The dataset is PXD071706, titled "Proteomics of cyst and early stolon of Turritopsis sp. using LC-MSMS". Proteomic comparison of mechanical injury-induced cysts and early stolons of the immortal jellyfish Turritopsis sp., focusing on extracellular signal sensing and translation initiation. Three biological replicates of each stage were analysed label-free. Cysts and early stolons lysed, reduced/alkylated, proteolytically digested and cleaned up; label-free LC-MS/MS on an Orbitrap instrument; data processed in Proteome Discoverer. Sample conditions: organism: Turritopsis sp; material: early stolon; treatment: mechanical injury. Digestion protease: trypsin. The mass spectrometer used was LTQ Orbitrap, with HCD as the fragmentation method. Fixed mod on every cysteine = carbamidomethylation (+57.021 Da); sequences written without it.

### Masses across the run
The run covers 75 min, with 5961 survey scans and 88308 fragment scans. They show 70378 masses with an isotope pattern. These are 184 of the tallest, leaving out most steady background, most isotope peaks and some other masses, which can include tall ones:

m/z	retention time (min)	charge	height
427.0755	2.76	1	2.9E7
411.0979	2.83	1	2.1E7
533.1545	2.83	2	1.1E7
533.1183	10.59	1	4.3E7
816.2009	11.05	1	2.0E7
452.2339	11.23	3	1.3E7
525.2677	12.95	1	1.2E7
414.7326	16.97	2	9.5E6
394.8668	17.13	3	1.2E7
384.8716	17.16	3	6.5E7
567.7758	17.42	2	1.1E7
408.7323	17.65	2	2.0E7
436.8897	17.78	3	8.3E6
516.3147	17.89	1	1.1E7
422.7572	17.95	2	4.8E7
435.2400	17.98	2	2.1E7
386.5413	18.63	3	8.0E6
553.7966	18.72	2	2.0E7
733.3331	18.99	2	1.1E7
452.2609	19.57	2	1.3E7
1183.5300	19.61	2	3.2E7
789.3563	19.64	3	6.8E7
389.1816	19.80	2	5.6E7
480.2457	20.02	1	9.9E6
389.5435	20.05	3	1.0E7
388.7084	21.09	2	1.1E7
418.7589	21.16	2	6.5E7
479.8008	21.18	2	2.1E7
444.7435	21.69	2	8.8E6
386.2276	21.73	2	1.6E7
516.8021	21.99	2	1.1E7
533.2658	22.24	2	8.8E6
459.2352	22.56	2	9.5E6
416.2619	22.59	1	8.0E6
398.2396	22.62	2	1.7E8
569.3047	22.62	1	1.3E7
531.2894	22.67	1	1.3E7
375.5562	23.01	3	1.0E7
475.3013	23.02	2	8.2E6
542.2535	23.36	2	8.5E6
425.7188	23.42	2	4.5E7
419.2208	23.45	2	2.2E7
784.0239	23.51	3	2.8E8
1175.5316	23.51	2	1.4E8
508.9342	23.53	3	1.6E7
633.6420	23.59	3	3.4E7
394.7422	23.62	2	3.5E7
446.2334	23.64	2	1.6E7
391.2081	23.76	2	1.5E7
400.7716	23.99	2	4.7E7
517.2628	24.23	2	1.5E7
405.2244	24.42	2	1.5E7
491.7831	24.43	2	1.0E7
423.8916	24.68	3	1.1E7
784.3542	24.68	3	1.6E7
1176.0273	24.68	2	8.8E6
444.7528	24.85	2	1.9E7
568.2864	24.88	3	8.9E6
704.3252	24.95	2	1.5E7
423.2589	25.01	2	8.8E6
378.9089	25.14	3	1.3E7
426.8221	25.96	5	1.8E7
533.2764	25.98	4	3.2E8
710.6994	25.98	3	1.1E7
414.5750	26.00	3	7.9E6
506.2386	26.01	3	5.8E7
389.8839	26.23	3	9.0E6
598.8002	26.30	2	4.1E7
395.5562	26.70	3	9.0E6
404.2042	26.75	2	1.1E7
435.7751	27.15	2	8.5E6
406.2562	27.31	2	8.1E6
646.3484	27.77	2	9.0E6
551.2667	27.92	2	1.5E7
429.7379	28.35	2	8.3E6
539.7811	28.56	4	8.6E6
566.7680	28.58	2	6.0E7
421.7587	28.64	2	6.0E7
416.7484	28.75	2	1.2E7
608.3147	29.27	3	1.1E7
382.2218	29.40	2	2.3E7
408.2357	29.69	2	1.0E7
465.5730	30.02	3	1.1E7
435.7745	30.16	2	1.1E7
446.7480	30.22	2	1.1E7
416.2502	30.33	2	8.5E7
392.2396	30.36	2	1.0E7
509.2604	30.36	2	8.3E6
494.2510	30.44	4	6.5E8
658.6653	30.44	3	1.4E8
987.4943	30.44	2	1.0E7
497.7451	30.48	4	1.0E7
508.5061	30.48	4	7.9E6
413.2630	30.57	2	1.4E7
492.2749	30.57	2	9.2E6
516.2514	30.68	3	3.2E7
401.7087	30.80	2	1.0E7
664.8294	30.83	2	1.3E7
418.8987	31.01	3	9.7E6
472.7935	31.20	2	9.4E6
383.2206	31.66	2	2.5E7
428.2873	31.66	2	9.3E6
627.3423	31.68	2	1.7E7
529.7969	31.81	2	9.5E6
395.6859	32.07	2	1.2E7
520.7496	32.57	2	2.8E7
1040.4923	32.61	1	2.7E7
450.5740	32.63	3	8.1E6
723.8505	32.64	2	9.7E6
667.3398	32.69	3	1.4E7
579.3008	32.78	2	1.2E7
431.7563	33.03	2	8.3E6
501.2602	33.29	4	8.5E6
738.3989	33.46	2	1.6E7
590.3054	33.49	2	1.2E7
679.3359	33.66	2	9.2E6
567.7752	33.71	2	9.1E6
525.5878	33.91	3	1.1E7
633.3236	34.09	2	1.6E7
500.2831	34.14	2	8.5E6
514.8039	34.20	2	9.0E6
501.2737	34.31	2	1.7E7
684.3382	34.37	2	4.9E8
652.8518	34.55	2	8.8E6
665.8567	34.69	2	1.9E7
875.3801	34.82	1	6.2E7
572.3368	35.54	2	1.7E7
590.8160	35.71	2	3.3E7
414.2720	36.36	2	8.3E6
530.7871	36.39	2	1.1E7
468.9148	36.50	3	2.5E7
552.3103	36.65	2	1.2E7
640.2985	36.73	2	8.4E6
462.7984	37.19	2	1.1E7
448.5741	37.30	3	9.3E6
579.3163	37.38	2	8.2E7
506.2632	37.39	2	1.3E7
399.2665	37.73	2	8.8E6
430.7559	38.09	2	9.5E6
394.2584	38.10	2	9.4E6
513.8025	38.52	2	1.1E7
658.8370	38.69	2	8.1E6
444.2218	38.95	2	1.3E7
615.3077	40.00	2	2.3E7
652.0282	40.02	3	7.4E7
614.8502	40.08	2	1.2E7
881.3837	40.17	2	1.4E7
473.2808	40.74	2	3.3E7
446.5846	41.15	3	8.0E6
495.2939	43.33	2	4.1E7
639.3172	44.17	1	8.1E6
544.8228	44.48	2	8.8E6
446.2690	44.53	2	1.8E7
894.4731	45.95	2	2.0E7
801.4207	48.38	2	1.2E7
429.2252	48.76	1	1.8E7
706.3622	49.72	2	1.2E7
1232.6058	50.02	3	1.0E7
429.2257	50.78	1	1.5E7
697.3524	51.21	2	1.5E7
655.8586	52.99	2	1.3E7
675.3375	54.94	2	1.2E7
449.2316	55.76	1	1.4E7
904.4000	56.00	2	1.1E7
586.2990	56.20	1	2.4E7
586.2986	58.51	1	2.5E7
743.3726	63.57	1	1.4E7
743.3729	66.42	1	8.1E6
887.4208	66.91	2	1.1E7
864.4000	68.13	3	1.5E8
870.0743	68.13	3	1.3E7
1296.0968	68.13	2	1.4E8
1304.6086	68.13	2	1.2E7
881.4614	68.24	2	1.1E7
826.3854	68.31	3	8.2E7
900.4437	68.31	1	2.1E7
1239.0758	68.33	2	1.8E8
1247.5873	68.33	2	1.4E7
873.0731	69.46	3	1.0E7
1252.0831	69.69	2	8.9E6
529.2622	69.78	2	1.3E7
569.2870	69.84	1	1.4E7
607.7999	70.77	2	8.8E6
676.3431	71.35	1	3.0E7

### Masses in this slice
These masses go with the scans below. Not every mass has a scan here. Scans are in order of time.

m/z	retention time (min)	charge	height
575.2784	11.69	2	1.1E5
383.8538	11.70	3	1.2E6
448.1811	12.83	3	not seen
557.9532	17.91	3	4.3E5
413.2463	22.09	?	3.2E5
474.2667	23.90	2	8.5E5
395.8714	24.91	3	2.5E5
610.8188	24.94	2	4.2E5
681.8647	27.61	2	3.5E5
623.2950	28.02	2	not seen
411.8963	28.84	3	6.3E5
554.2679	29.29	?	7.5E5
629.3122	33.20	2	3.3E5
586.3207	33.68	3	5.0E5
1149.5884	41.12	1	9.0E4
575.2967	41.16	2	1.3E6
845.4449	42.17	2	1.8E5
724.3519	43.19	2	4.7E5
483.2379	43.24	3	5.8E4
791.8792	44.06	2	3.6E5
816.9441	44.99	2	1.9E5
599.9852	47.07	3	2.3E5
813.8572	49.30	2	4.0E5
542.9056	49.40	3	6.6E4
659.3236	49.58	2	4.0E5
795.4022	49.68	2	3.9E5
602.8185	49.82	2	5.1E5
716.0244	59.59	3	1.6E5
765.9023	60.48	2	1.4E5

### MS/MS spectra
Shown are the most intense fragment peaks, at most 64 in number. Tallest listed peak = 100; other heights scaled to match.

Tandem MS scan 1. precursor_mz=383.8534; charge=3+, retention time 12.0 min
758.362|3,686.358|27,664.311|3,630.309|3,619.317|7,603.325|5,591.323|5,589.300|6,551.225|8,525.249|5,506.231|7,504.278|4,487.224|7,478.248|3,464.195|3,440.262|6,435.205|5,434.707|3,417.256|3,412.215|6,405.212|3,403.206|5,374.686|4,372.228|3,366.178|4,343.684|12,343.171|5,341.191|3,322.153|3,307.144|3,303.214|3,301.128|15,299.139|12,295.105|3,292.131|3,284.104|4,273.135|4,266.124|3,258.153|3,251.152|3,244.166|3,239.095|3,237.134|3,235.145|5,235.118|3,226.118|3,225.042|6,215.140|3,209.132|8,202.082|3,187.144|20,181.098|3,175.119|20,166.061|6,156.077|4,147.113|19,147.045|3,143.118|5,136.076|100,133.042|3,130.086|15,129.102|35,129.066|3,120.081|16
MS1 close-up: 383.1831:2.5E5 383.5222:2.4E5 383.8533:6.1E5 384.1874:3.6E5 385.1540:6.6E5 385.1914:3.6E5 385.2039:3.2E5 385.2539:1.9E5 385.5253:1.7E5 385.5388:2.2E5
Ion assignments: 175.119 = y1, 303.214 = y2, 417.256 = y3, 209.132 = y3^2, 589.300 = y5, 686.358 = y6, 343.684 = y6^2, 412.215 = y7^2, 464.195 = b3, 403.206 = y7-H2O^2, 299.139 = a2, 235.118 = int. HP, 273.135 = int. YH-CO, 301.128 = int. YH, 136.076 = Imm-Y
Leading candidate: YYHPGDNKR
Probability correct: 99%

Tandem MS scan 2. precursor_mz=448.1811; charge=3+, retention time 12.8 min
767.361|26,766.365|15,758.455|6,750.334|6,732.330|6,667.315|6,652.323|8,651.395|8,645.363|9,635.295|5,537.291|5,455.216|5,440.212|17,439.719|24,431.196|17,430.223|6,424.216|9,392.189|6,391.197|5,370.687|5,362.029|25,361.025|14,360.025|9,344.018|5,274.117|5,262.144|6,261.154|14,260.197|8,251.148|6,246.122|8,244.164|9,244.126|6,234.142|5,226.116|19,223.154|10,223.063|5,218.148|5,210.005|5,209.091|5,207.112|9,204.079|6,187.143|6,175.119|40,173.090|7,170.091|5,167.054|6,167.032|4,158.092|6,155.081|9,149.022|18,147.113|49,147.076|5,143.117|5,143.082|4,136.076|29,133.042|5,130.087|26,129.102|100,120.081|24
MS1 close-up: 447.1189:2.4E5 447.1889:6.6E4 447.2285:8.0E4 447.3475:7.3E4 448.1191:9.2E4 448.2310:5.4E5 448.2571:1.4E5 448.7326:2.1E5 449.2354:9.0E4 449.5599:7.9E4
Ion assignments: -
Leading candidate: none found

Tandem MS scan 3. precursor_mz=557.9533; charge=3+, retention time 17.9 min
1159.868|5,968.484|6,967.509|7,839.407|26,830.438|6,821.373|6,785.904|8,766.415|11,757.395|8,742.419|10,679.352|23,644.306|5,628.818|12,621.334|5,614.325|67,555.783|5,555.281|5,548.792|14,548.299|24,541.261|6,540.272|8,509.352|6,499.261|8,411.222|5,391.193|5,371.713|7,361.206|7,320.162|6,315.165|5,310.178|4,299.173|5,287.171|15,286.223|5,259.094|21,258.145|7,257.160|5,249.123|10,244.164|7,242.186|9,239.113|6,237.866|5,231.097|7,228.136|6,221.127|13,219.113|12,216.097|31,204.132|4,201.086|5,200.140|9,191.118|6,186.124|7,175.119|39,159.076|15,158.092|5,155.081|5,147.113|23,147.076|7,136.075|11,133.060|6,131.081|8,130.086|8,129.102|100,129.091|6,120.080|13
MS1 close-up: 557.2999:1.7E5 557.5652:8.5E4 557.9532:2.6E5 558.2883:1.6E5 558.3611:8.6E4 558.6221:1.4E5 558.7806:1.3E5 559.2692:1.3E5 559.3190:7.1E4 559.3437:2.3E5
Ion assignments: 147.113 = y1, 499.261 = y4, 839.407 = y7, 967.509 = y8, 555.281 = y10^2, 628.818 = y11^2, 679.352 = y12^2, 757.395 = y14^2, 785.904 = y15^2, 159.076 = b2, 216.097 = b3, 315.165 = b4, 129.102 = y1-H2O, 130.086 = y1-NH3, 257.160 = y2-H2O, 258.145 = y2-NH3, 131.081 = a2, 287.171 = a4, 320.162 = int. TFA, 120.080 = Imm-F, 555.783 = y10^2 isotope
Leading candidate: TGGVTFAAKPQDHSQK
Probability correct: 99%

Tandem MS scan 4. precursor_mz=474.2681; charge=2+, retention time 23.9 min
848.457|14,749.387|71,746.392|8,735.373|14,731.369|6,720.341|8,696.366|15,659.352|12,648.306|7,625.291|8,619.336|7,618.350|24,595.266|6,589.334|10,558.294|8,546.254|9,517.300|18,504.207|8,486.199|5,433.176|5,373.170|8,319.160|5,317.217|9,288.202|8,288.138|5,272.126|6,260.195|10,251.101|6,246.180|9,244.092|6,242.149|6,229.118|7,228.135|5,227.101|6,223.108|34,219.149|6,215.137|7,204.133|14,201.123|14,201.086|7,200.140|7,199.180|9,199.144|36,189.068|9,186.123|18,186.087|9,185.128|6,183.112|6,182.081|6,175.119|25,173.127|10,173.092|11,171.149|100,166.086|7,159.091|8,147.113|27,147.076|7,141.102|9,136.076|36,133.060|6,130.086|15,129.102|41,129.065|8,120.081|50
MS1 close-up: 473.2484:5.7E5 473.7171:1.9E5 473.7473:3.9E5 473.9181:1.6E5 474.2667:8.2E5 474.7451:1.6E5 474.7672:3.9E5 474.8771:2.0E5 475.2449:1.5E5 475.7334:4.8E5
Ion assignments: 147.113 = y1, 246.180 = y2, 317.217 = y3, 517.300 = y5, 618.350 = y6, 749.387 = y7, 848.457 = y8, 199.144 = b2, 129.102 = y1-H2O, 130.086 = y1-NH3, 731.369 = y7-H2O, 171.149 = a2, 272.126 = int. AEA, 373.170 = int. TAEA, 433.176 = int. MTAE
Leading candidate: VVMTAEAVK
Probability correct: 99%

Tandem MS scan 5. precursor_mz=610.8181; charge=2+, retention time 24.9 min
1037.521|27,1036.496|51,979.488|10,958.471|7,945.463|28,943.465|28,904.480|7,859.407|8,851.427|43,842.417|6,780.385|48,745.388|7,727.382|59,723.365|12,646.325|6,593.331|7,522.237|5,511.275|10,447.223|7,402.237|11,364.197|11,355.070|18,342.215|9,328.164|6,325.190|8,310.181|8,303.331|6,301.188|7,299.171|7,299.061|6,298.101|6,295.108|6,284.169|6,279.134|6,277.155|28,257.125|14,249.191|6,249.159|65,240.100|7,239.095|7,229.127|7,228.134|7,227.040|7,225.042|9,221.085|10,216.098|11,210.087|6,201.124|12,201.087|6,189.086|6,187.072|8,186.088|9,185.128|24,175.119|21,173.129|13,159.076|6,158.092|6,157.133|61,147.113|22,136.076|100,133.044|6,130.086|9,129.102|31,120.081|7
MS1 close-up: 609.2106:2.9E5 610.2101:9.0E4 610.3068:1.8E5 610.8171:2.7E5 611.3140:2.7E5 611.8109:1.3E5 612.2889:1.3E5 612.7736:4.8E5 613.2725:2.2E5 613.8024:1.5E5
Ion assignments: 147.113 = y1, 301.188 = y3, 402.237 = y4, 723.365 = y7, 780.385 = y8, 851.427 = y9, 979.488 = y11, 1036.496 = y12, 185.128 = b2, 299.171 = b4, 129.102 = y1-H2O, 130.086 = y1-NH3, 157.133 = a2, 186.088 = int. GGA, 228.134 = int. LGG, 257.125 = int. GGAA, 136.076 = Imm-Y
Leading candidate: ALGGAAGGYTTGPK
Probability correct: 99%

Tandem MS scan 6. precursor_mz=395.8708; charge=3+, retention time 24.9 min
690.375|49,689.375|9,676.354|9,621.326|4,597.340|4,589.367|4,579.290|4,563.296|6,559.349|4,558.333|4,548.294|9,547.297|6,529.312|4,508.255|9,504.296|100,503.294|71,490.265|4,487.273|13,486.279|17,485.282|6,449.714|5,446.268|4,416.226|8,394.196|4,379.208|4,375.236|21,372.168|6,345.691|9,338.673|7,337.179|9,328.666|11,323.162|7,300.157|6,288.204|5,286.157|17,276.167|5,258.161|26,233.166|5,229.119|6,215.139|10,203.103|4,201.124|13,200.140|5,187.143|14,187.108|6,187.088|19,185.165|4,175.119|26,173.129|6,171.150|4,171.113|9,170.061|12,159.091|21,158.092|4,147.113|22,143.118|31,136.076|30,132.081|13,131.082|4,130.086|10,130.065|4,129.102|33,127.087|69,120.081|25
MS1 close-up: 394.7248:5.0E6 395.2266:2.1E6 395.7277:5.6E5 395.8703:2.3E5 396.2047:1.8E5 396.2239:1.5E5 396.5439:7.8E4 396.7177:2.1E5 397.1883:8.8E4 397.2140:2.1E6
Ion assignments: 175.119 = y1, 379.208 = y3, 508.255 = y4, 323.162 = y5^2, 394.196 = y7^2, 171.113 = b2, 158.092 = y1-NH3, 449.714 = y8-H2O^2, 143.118 = a2, 120.081 = Imm-F
Leading candidate: AVVEAAHEFGR
Probability correct: 90%

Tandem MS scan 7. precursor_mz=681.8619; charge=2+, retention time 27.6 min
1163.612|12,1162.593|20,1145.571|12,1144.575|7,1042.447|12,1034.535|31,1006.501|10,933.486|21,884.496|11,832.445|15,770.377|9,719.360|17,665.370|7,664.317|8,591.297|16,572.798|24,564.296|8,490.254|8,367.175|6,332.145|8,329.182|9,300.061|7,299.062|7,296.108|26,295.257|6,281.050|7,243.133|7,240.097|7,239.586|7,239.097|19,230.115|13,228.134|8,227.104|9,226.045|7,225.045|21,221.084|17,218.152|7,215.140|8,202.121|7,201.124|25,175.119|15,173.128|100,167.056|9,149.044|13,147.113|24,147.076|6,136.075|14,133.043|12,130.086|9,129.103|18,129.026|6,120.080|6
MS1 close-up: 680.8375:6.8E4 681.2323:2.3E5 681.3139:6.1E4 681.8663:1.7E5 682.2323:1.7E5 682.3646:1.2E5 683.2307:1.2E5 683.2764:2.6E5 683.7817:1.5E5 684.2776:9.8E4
Ion assignments: 147.113 = y1, 490.254 = y4, 591.297 = y5, 719.360 = y6, 832.445 = y7, 933.486 = y8, 1034.535 = y9, 1162.593 = y10, 201.124 = b2, 329.182 = b3, 129.103 = y1-H2O, 130.086 = y1-NH3, 1144.575 = y10-H2O, 1145.571 = y10-NH3, 572.798 = y10-H2O^2, 173.128 = a2, 202.121 = int. QT-CO, 215.140 = int. TL, 228.134 = int. VQ, 230.115 = int. QT
Leading candidate: TVQTTLQTDEVK
Probability correct: 99%

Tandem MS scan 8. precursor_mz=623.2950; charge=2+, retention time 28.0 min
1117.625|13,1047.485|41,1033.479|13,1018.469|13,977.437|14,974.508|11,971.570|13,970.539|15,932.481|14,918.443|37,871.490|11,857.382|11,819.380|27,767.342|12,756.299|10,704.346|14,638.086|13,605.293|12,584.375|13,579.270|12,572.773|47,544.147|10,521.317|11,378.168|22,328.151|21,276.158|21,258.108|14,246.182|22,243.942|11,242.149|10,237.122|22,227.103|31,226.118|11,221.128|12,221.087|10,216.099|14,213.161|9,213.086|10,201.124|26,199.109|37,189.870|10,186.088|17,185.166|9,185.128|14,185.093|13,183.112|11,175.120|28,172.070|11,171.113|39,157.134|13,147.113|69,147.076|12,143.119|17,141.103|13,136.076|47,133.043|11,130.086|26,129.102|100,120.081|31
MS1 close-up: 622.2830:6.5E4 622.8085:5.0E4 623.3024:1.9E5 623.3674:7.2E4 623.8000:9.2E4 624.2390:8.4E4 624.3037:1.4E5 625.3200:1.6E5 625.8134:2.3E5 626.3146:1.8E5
Ion assignments: 147.113 = y1, 276.158 = y2, 704.346 = y6, 819.380 = y7, 918.443 = y8, 1047.485 = y9, 572.773 = y10^2, 199.109 = b2, 328.151 = b3, 129.102 = y1-H2O, 130.086 = y1-NH3, 171.113 = a2
Leading candidate: TPEVDDEALEK
Probability correct: 95%

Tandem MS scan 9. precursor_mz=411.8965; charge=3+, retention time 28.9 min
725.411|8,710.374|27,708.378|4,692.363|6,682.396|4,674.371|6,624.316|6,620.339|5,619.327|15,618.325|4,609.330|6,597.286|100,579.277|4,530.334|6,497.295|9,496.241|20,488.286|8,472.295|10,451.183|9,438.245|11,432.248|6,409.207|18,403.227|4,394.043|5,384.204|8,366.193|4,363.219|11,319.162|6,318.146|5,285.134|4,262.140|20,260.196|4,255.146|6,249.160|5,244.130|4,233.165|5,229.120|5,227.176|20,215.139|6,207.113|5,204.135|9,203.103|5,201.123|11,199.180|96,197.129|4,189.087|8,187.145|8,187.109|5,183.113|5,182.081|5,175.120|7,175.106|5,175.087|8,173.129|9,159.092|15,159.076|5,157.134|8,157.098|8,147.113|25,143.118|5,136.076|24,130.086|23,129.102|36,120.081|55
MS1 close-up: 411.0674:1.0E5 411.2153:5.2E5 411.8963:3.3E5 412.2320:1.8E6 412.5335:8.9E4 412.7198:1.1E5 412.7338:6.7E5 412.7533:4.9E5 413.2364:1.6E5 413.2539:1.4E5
Ion assignments: 147.113 = y1, 438.245 = y4, 255.146 = y5^2, 624.316 = y6, 285.134 = b2, 384.204 = b3, 497.295 = b4, 725.411 = b6, 129.102 = y1-H2O, 130.086 = y1-NH3, 366.193 = b3-H2O, 120.081 = Imm-F
Leading candidate: HFVLLDAPGHK
Probability correct: 99%

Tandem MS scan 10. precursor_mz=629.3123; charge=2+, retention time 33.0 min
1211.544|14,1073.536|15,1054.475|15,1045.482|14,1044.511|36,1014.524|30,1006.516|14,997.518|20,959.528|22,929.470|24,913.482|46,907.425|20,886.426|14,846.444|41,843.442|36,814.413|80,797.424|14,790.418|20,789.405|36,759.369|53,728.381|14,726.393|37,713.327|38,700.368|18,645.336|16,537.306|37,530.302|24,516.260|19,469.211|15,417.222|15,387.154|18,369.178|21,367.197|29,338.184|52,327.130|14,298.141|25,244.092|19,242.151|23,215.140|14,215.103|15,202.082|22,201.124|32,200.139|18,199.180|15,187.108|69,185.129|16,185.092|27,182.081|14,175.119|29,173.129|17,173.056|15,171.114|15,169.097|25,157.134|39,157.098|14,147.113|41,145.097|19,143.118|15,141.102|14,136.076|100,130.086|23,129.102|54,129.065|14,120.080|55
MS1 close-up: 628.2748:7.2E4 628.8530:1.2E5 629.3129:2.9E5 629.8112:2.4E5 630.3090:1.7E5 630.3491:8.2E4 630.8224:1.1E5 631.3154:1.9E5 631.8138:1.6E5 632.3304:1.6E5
Ion assignments: 147.113 = y1, 367.197 = y3, 537.306 = y5, 700.368 = y6, 814.413 = y7, 913.482 = y8, 1014.524 = y9, 173.056 = b2, 244.092 = b3, 129.102 = y1-H2O, 130.086 = y1-NH3, 327.130 = b4-H2O, 136.076 = Imm-Y
Leading candidate: GDATVNYGLGYK
Probability correct: 99%

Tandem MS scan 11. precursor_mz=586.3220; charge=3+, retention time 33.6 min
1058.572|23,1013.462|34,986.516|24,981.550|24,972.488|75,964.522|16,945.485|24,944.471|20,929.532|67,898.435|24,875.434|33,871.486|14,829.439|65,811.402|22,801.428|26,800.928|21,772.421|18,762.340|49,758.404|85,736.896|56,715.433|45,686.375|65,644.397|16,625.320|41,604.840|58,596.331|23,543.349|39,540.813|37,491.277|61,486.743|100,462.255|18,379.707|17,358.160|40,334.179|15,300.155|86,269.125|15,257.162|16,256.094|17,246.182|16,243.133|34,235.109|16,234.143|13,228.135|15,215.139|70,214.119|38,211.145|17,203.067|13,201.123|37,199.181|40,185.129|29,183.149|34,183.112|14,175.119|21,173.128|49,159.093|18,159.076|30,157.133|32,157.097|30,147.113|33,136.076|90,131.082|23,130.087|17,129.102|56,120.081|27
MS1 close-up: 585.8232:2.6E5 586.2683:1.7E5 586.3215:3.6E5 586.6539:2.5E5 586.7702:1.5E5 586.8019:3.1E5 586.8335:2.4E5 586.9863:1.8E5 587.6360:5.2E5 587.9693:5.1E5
Ion assignments: 175.119 = y1, 981.550 = y8, 491.277 = y8^2, 540.813 = y9^2, 604.840 = y10^2, 686.375 = y11^2, 736.896 = y12^2, 772.421 = y13^2, 800.928 = y14^2, 829.439 = y15^2, 157.097 = b2, 214.119 = b3, 964.522 = y8-NH3, 596.331 = y10-NH3^2, 129.102 = a2, 136.076 = Imm-Y, 801.428 = y14^2 isotope
Leading candidate: VGGATYQVPVEVRPER
Probability correct: 99%

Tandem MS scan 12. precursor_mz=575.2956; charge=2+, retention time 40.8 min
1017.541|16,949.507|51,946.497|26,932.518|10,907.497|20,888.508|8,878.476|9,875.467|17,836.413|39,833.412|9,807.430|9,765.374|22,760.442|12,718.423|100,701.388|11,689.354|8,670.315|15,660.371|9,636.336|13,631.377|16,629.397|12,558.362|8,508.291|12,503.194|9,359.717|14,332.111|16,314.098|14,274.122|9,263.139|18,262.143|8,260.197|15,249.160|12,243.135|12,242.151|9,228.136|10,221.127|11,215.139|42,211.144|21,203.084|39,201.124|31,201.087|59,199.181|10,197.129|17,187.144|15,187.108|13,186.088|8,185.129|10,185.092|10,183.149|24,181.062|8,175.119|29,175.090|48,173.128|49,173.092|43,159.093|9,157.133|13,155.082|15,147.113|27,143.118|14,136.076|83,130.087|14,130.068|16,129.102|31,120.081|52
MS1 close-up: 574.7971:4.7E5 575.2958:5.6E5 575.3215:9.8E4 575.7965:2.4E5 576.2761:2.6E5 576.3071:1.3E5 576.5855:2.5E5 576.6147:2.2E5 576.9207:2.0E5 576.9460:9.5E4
Ion assignments: 147.113 = y1, 262.143 = y2, 636.336 = y5, 765.374 = y6, 836.413 = y7, 949.507 = y8, 201.087 = b2, 129.102 = y1-H2O, 130.087 = y1-NH3, 173.092 = a2, 120.081 = Imm-F
Leading candidate: AELAENLFDK
Probability correct: 99%

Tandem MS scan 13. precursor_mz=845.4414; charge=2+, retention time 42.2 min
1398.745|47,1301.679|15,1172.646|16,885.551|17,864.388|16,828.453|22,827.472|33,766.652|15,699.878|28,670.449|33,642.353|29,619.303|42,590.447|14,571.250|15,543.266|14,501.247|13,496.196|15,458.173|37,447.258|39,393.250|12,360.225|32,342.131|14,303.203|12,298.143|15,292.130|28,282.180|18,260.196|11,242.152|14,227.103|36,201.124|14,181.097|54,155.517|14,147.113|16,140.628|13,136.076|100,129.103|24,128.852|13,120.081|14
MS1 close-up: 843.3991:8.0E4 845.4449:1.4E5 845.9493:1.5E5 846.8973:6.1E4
Ion assignments: 147.113 = y1, 260.196 = y2, 670.449 = y6, 885.551 = y8, 1172.646 = y11, 1301.679 = y12, 1398.745 = y13, 699.878 = y13^2, 292.130 = b2, 129.103 = y1-H2O, 642.353 = y12-H2O^2, 342.131 = int. PED, 136.076 = Imm-Y
Leading candidate: YQPEDATTNPSLILK
Probability correct: 99%

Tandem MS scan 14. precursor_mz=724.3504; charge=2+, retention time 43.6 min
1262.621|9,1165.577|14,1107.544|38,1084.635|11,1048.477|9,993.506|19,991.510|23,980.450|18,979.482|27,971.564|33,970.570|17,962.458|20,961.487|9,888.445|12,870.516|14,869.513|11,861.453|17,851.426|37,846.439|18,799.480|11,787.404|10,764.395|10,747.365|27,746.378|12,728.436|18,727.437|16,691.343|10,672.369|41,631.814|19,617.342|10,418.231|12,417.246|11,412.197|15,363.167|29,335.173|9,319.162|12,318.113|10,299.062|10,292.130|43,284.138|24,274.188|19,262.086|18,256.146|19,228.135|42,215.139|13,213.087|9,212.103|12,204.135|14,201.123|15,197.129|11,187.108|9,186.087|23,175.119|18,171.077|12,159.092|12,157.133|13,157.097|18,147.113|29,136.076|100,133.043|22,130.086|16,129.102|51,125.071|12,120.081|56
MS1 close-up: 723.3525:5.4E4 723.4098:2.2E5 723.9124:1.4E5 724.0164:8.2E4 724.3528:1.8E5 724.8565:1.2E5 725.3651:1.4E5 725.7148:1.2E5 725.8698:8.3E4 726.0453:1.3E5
Ion assignments: 147.113 = y1, 417.246 = y4, 764.395 = y7, 851.426 = y8, 979.482 = y9, 1262.621 = y11, 631.814 = y11^2, 186.087 = b2, 129.102 = y1-H2O, 130.086 = y1-NH3, 201.123 = y2-NH3, 746.378 = y7-H2O, 747.365 = y7-NH3, 962.458 = y9-NH3, 363.167 = int. QSF, 412.197 = int. PWQ, 120.081 = Imm-F, 159.092 = Imm-W
Leading candidate: ANPWQSFAEAQAK
Probability correct: 99%

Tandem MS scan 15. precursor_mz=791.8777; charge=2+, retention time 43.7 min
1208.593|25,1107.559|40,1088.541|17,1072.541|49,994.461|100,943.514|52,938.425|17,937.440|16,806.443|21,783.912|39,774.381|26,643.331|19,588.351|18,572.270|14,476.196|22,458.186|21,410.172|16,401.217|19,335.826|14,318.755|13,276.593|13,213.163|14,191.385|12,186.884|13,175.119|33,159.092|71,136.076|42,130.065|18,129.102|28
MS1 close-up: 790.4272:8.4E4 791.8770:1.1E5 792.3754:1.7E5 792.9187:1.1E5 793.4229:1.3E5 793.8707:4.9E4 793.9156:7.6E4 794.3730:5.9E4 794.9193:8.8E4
Ion assignments: 175.119 = y1, 401.217 = y3, 774.381 = y7, 937.440 = y8, 994.461 = y9, 1107.559 = y10, 1208.593 = y11, 476.196 = b4, 458.186 = b4-H2O, 136.076 = Imm-Y, 159.092 = Imm-W
Leading candidate: GMWTIGYTGQSPER
Probability correct: 99%

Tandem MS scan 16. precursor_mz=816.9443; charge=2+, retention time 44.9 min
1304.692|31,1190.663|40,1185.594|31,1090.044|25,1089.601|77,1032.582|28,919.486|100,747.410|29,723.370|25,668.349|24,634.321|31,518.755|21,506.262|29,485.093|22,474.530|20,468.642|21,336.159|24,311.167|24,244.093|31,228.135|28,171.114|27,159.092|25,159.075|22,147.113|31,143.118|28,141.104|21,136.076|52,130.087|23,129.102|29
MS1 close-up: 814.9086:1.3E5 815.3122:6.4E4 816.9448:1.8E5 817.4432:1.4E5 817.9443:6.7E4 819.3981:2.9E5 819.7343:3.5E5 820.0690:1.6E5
Ion assignments: 147.113 = y1, 506.262 = y4, 634.321 = y5, 747.410 = y6, 919.486 = y8, 1032.582 = y9, 1089.601 = y10, 1190.663 = y11, 1304.692 = y12, 171.114 = b2, 228.135 = b3, 129.102 = y1-H2O, 130.087 = y1-NH3, 723.370 = y14-NH3^2, 143.118 = a2, 159.075 = int. GT
Leading candidate: VAGTNTGITALQMDIK
Probability correct: 99%

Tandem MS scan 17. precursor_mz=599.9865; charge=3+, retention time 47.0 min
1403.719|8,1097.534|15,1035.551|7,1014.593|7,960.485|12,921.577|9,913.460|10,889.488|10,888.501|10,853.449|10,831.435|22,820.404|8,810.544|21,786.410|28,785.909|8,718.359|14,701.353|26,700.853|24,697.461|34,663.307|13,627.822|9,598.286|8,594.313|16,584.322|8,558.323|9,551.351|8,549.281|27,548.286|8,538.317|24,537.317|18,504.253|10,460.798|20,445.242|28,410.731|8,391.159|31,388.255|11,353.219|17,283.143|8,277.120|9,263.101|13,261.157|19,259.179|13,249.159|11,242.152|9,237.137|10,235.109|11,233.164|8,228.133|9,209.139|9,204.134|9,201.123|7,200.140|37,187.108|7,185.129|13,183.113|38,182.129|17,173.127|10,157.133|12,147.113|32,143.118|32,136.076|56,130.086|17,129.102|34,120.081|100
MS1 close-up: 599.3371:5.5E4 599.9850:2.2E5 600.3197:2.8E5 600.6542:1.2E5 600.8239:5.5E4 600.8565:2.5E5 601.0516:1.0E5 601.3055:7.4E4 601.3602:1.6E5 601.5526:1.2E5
Ion assignments: 147.113 = y1, 204.134 = y2, 261.157 = y3, 445.242 = y5, 558.323 = y6, 718.359 = y7, 831.435 = y8, 960.485 = y9, 1097.534 = y10, 549.281 = y10^2, 700.853 = y13^2, 785.909 = y15^2, 228.133 = b2, 129.102 = y1-H2O, 130.086 = y1-NH3, 187.108 = y2-NH3, 584.322 = b6-H2O, 410.731 = b8-H2O^2, 200.140 = a2, 594.313 = prec-NH3^3, 120.081 = Imm-F, 701.353 = y13^2 isotope
Leading candidate: QVGIFGVHEICLPSGGK
Probability correct: 99%

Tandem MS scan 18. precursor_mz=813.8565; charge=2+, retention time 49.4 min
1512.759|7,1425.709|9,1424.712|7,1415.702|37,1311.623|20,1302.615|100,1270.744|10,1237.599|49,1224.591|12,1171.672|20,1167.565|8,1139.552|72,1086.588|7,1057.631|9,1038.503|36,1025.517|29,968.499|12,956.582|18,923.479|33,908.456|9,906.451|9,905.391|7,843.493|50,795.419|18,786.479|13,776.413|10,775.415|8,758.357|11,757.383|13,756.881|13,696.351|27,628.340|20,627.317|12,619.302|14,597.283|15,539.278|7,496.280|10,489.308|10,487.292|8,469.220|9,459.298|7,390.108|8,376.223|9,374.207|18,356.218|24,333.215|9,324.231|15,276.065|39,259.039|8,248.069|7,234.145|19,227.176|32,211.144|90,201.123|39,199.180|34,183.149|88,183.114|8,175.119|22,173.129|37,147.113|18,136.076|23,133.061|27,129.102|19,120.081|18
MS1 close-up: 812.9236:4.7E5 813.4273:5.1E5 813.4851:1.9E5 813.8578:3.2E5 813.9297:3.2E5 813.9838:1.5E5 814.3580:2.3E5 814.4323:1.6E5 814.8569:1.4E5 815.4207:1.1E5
Ion assignments: 147.113 = y1, 234.145 = y2, 333.215 = y3, 496.280 = y4, 627.317 = y5, 758.357 = y6, 968.499 = y8, 1025.517 = y9, 1237.599 = y11, 619.302 = y11^2, 390.108 = b3, 129.102 = y1-H2O, 136.076 = Imm-Y
Leading candidate: NCDPN[Deamidated]GPLMMYVSK
Probability correct: 85%
Also possible: N[Deamidated]CDPNGPLMMYVSK (confidence 5%)

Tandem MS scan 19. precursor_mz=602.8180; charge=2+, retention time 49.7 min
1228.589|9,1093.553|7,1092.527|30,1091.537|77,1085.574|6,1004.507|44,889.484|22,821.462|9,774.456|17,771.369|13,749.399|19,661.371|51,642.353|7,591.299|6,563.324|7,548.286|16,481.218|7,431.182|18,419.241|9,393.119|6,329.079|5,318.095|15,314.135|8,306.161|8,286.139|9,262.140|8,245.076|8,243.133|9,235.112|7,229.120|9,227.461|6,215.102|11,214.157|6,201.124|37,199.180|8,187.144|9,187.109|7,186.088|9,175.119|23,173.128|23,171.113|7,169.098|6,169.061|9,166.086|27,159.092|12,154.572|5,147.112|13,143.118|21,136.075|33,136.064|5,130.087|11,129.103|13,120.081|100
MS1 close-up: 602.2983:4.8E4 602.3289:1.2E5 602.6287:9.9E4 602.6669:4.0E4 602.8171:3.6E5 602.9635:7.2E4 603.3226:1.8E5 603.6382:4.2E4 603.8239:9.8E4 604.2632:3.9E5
Ion assignments: 175.119 = y1, 306.161 = y2, 419.241 = y3, 548.286 = y4, 661.371 = y5, 774.456 = y6, 889.484 = y7, 1004.507 = y8, 1091.537 = y9, 201.124 = b2, 431.182 = b4, 173.128 = a2, 318.095 = int. SDD
Leading candidate: ISDDIIEIMR
Probability correct: 99%

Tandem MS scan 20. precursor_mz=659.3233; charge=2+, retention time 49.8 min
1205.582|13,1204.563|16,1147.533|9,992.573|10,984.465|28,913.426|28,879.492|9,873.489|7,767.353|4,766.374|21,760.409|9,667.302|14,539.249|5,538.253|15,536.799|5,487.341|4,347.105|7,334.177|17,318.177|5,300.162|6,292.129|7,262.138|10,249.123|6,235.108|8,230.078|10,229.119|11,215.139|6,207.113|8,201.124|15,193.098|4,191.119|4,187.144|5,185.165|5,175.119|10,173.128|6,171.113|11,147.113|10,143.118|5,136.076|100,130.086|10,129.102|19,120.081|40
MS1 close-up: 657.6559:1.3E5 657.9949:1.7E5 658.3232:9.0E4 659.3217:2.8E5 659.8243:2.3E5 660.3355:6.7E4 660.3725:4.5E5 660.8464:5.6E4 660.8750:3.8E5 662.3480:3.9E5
Ion assignments: 147.113 = y1, 262.138 = y2, 538.253 = y4, 667.302 = y5, 766.374 = y6, 913.426 = y7, 984.465 = y8, 1147.533 = y9, 1204.563 = y10, 171.113 = b2, 334.177 = b3, 129.102 = y1-H2O, 130.086 = y1-NH3, 143.118 = a2, 201.124 = int. VE-CO, 207.113 = int. YA-CO, 229.119 = int. VE, 235.108 = int. YA, 292.129 = int. GYA, 120.081 = Imm-F, 136.076 = Imm-Y
Leading candidate: LGYAFVEFEDK
Probability correct: 99%

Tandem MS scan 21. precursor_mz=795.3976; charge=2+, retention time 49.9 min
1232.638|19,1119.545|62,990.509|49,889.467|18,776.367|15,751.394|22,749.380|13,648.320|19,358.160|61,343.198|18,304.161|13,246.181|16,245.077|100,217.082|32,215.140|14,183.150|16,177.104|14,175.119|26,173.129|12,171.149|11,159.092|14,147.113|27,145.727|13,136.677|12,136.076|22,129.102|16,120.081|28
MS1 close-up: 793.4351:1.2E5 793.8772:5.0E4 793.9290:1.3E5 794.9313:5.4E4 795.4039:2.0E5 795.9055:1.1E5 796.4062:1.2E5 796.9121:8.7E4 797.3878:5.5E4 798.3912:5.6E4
Ion assignments: 147.113 = y1, 246.181 = y2, 648.320 = y6, 889.467 = y8, 990.509 = y9, 1119.545 = y10, 1232.638 = y11, 245.077 = b2, 358.160 = b3, 129.102 = y1-H2O, 217.082 = a2, 215.140 = int. TL, 343.198 = int. TLQ
Leading candidate: DELLETLQEGSEVK
Probability correct: 99%

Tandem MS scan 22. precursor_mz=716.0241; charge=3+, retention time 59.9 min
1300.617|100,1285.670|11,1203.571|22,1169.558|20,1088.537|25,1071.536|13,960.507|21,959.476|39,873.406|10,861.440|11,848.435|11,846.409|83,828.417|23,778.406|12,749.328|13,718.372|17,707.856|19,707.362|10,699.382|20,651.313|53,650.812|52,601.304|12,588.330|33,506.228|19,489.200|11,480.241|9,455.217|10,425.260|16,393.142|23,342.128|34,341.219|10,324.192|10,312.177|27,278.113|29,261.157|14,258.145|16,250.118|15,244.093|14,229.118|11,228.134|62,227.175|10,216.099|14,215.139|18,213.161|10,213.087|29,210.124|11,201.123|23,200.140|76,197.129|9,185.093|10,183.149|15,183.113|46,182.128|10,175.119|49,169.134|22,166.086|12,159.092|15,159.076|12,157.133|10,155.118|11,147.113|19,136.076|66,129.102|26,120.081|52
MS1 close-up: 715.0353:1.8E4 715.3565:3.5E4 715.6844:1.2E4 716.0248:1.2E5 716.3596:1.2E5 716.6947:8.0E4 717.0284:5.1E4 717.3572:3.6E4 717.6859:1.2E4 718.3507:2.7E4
Ion assignments: 175.119 = y1, 312.177 = y2, 425.260 = y3, 588.330 = y4, 846.409 = y6, 1088.537 = y8, 1203.571 = y9, 650.812 = y10^2, 707.362 = y11^2, 228.134 = b2, 341.219 = b3, 210.124 = b2-H2O, 324.192 = b3-NH3, 601.304 = b5-NH3, 828.417 = b7-H2O, 1169.558 = b10-H2O, 200.140 = a2, 185.093 = int. PD-CO, 201.123 = int. DL-CO, 213.087 = int. PD, 213.161 = int. VI, 229.118 = int. DL, 250.118 = int. NY-CO, 278.113 = int. NY, 342.128 = int. PDE, 393.142 = int. NYD, 455.217 = int. LPDE, 506.228 = int. INYD, 136.076 = Imm-Y, 651.313 = y10^2 isotope
Leading candidate: QVINYDLPDEIEEYIHR
Probability correct: 99%

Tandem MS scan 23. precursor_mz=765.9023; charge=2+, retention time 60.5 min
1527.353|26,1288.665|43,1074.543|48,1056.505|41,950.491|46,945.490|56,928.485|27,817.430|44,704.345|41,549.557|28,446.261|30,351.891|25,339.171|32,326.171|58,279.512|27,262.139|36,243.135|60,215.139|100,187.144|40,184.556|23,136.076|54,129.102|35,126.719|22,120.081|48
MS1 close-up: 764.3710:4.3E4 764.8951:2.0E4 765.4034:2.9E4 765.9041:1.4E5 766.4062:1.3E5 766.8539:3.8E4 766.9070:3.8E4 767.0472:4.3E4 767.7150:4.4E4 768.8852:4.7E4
Ion assignments: 262.139 = y2, 446.261 = y4, 704.345 = y6, 817.430 = y7, 945.490 = y8, 1288.665 = y11, 243.135 = b2, 129.102 = y1-H2O, 326.171 = b3-H2O, 215.139 = a2
Leading candidate: ELTLEQLEEALDK
Probability correct: 98%

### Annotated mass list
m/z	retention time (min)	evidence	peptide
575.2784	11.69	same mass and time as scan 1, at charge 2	YYHPGDNKR
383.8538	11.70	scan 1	YYHPGDNKR
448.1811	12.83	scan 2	no label
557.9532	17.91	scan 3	TGGVTFAAKPQDHSQK
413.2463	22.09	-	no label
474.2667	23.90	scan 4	VVMTAEAVK
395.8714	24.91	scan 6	AVVEAAHEFGR
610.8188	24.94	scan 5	ALGGAAGGYTTGPK
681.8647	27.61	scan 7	TVQTTLQTDEVK
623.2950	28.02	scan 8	TPEVDDEALEK
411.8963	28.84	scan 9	HFVLLDAPGHK
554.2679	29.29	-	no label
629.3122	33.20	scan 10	GDATVNYGLGYK
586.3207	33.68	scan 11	VGGATYQVPVEVRPER
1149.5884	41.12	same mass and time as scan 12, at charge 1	AELAENLFDK
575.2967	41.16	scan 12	AELAENLFDK
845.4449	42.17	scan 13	YQPEDATTNPSLILK
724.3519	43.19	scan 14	ANPWQSFAEAQAK
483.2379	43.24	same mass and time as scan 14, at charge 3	ANPWQSFAEAQAK
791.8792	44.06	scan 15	GMWTIGYTGQSPER
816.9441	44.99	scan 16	VAGTNTGITALQMDIK
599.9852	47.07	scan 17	QVGIFGVHEICLPSGGK
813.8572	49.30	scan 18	NCDPN[Deamidated]GPLMMYVSK
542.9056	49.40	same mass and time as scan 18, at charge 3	NCDPN[Deamidated]GPLMMYVSK
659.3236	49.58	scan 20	LGYAFVEFEDK
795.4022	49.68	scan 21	DELLETLQEGSEVK
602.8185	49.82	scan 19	ISDDIIEIMR
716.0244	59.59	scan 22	QVINYDLPDEIEEYIHR
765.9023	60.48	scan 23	ELTLEQLEEALDK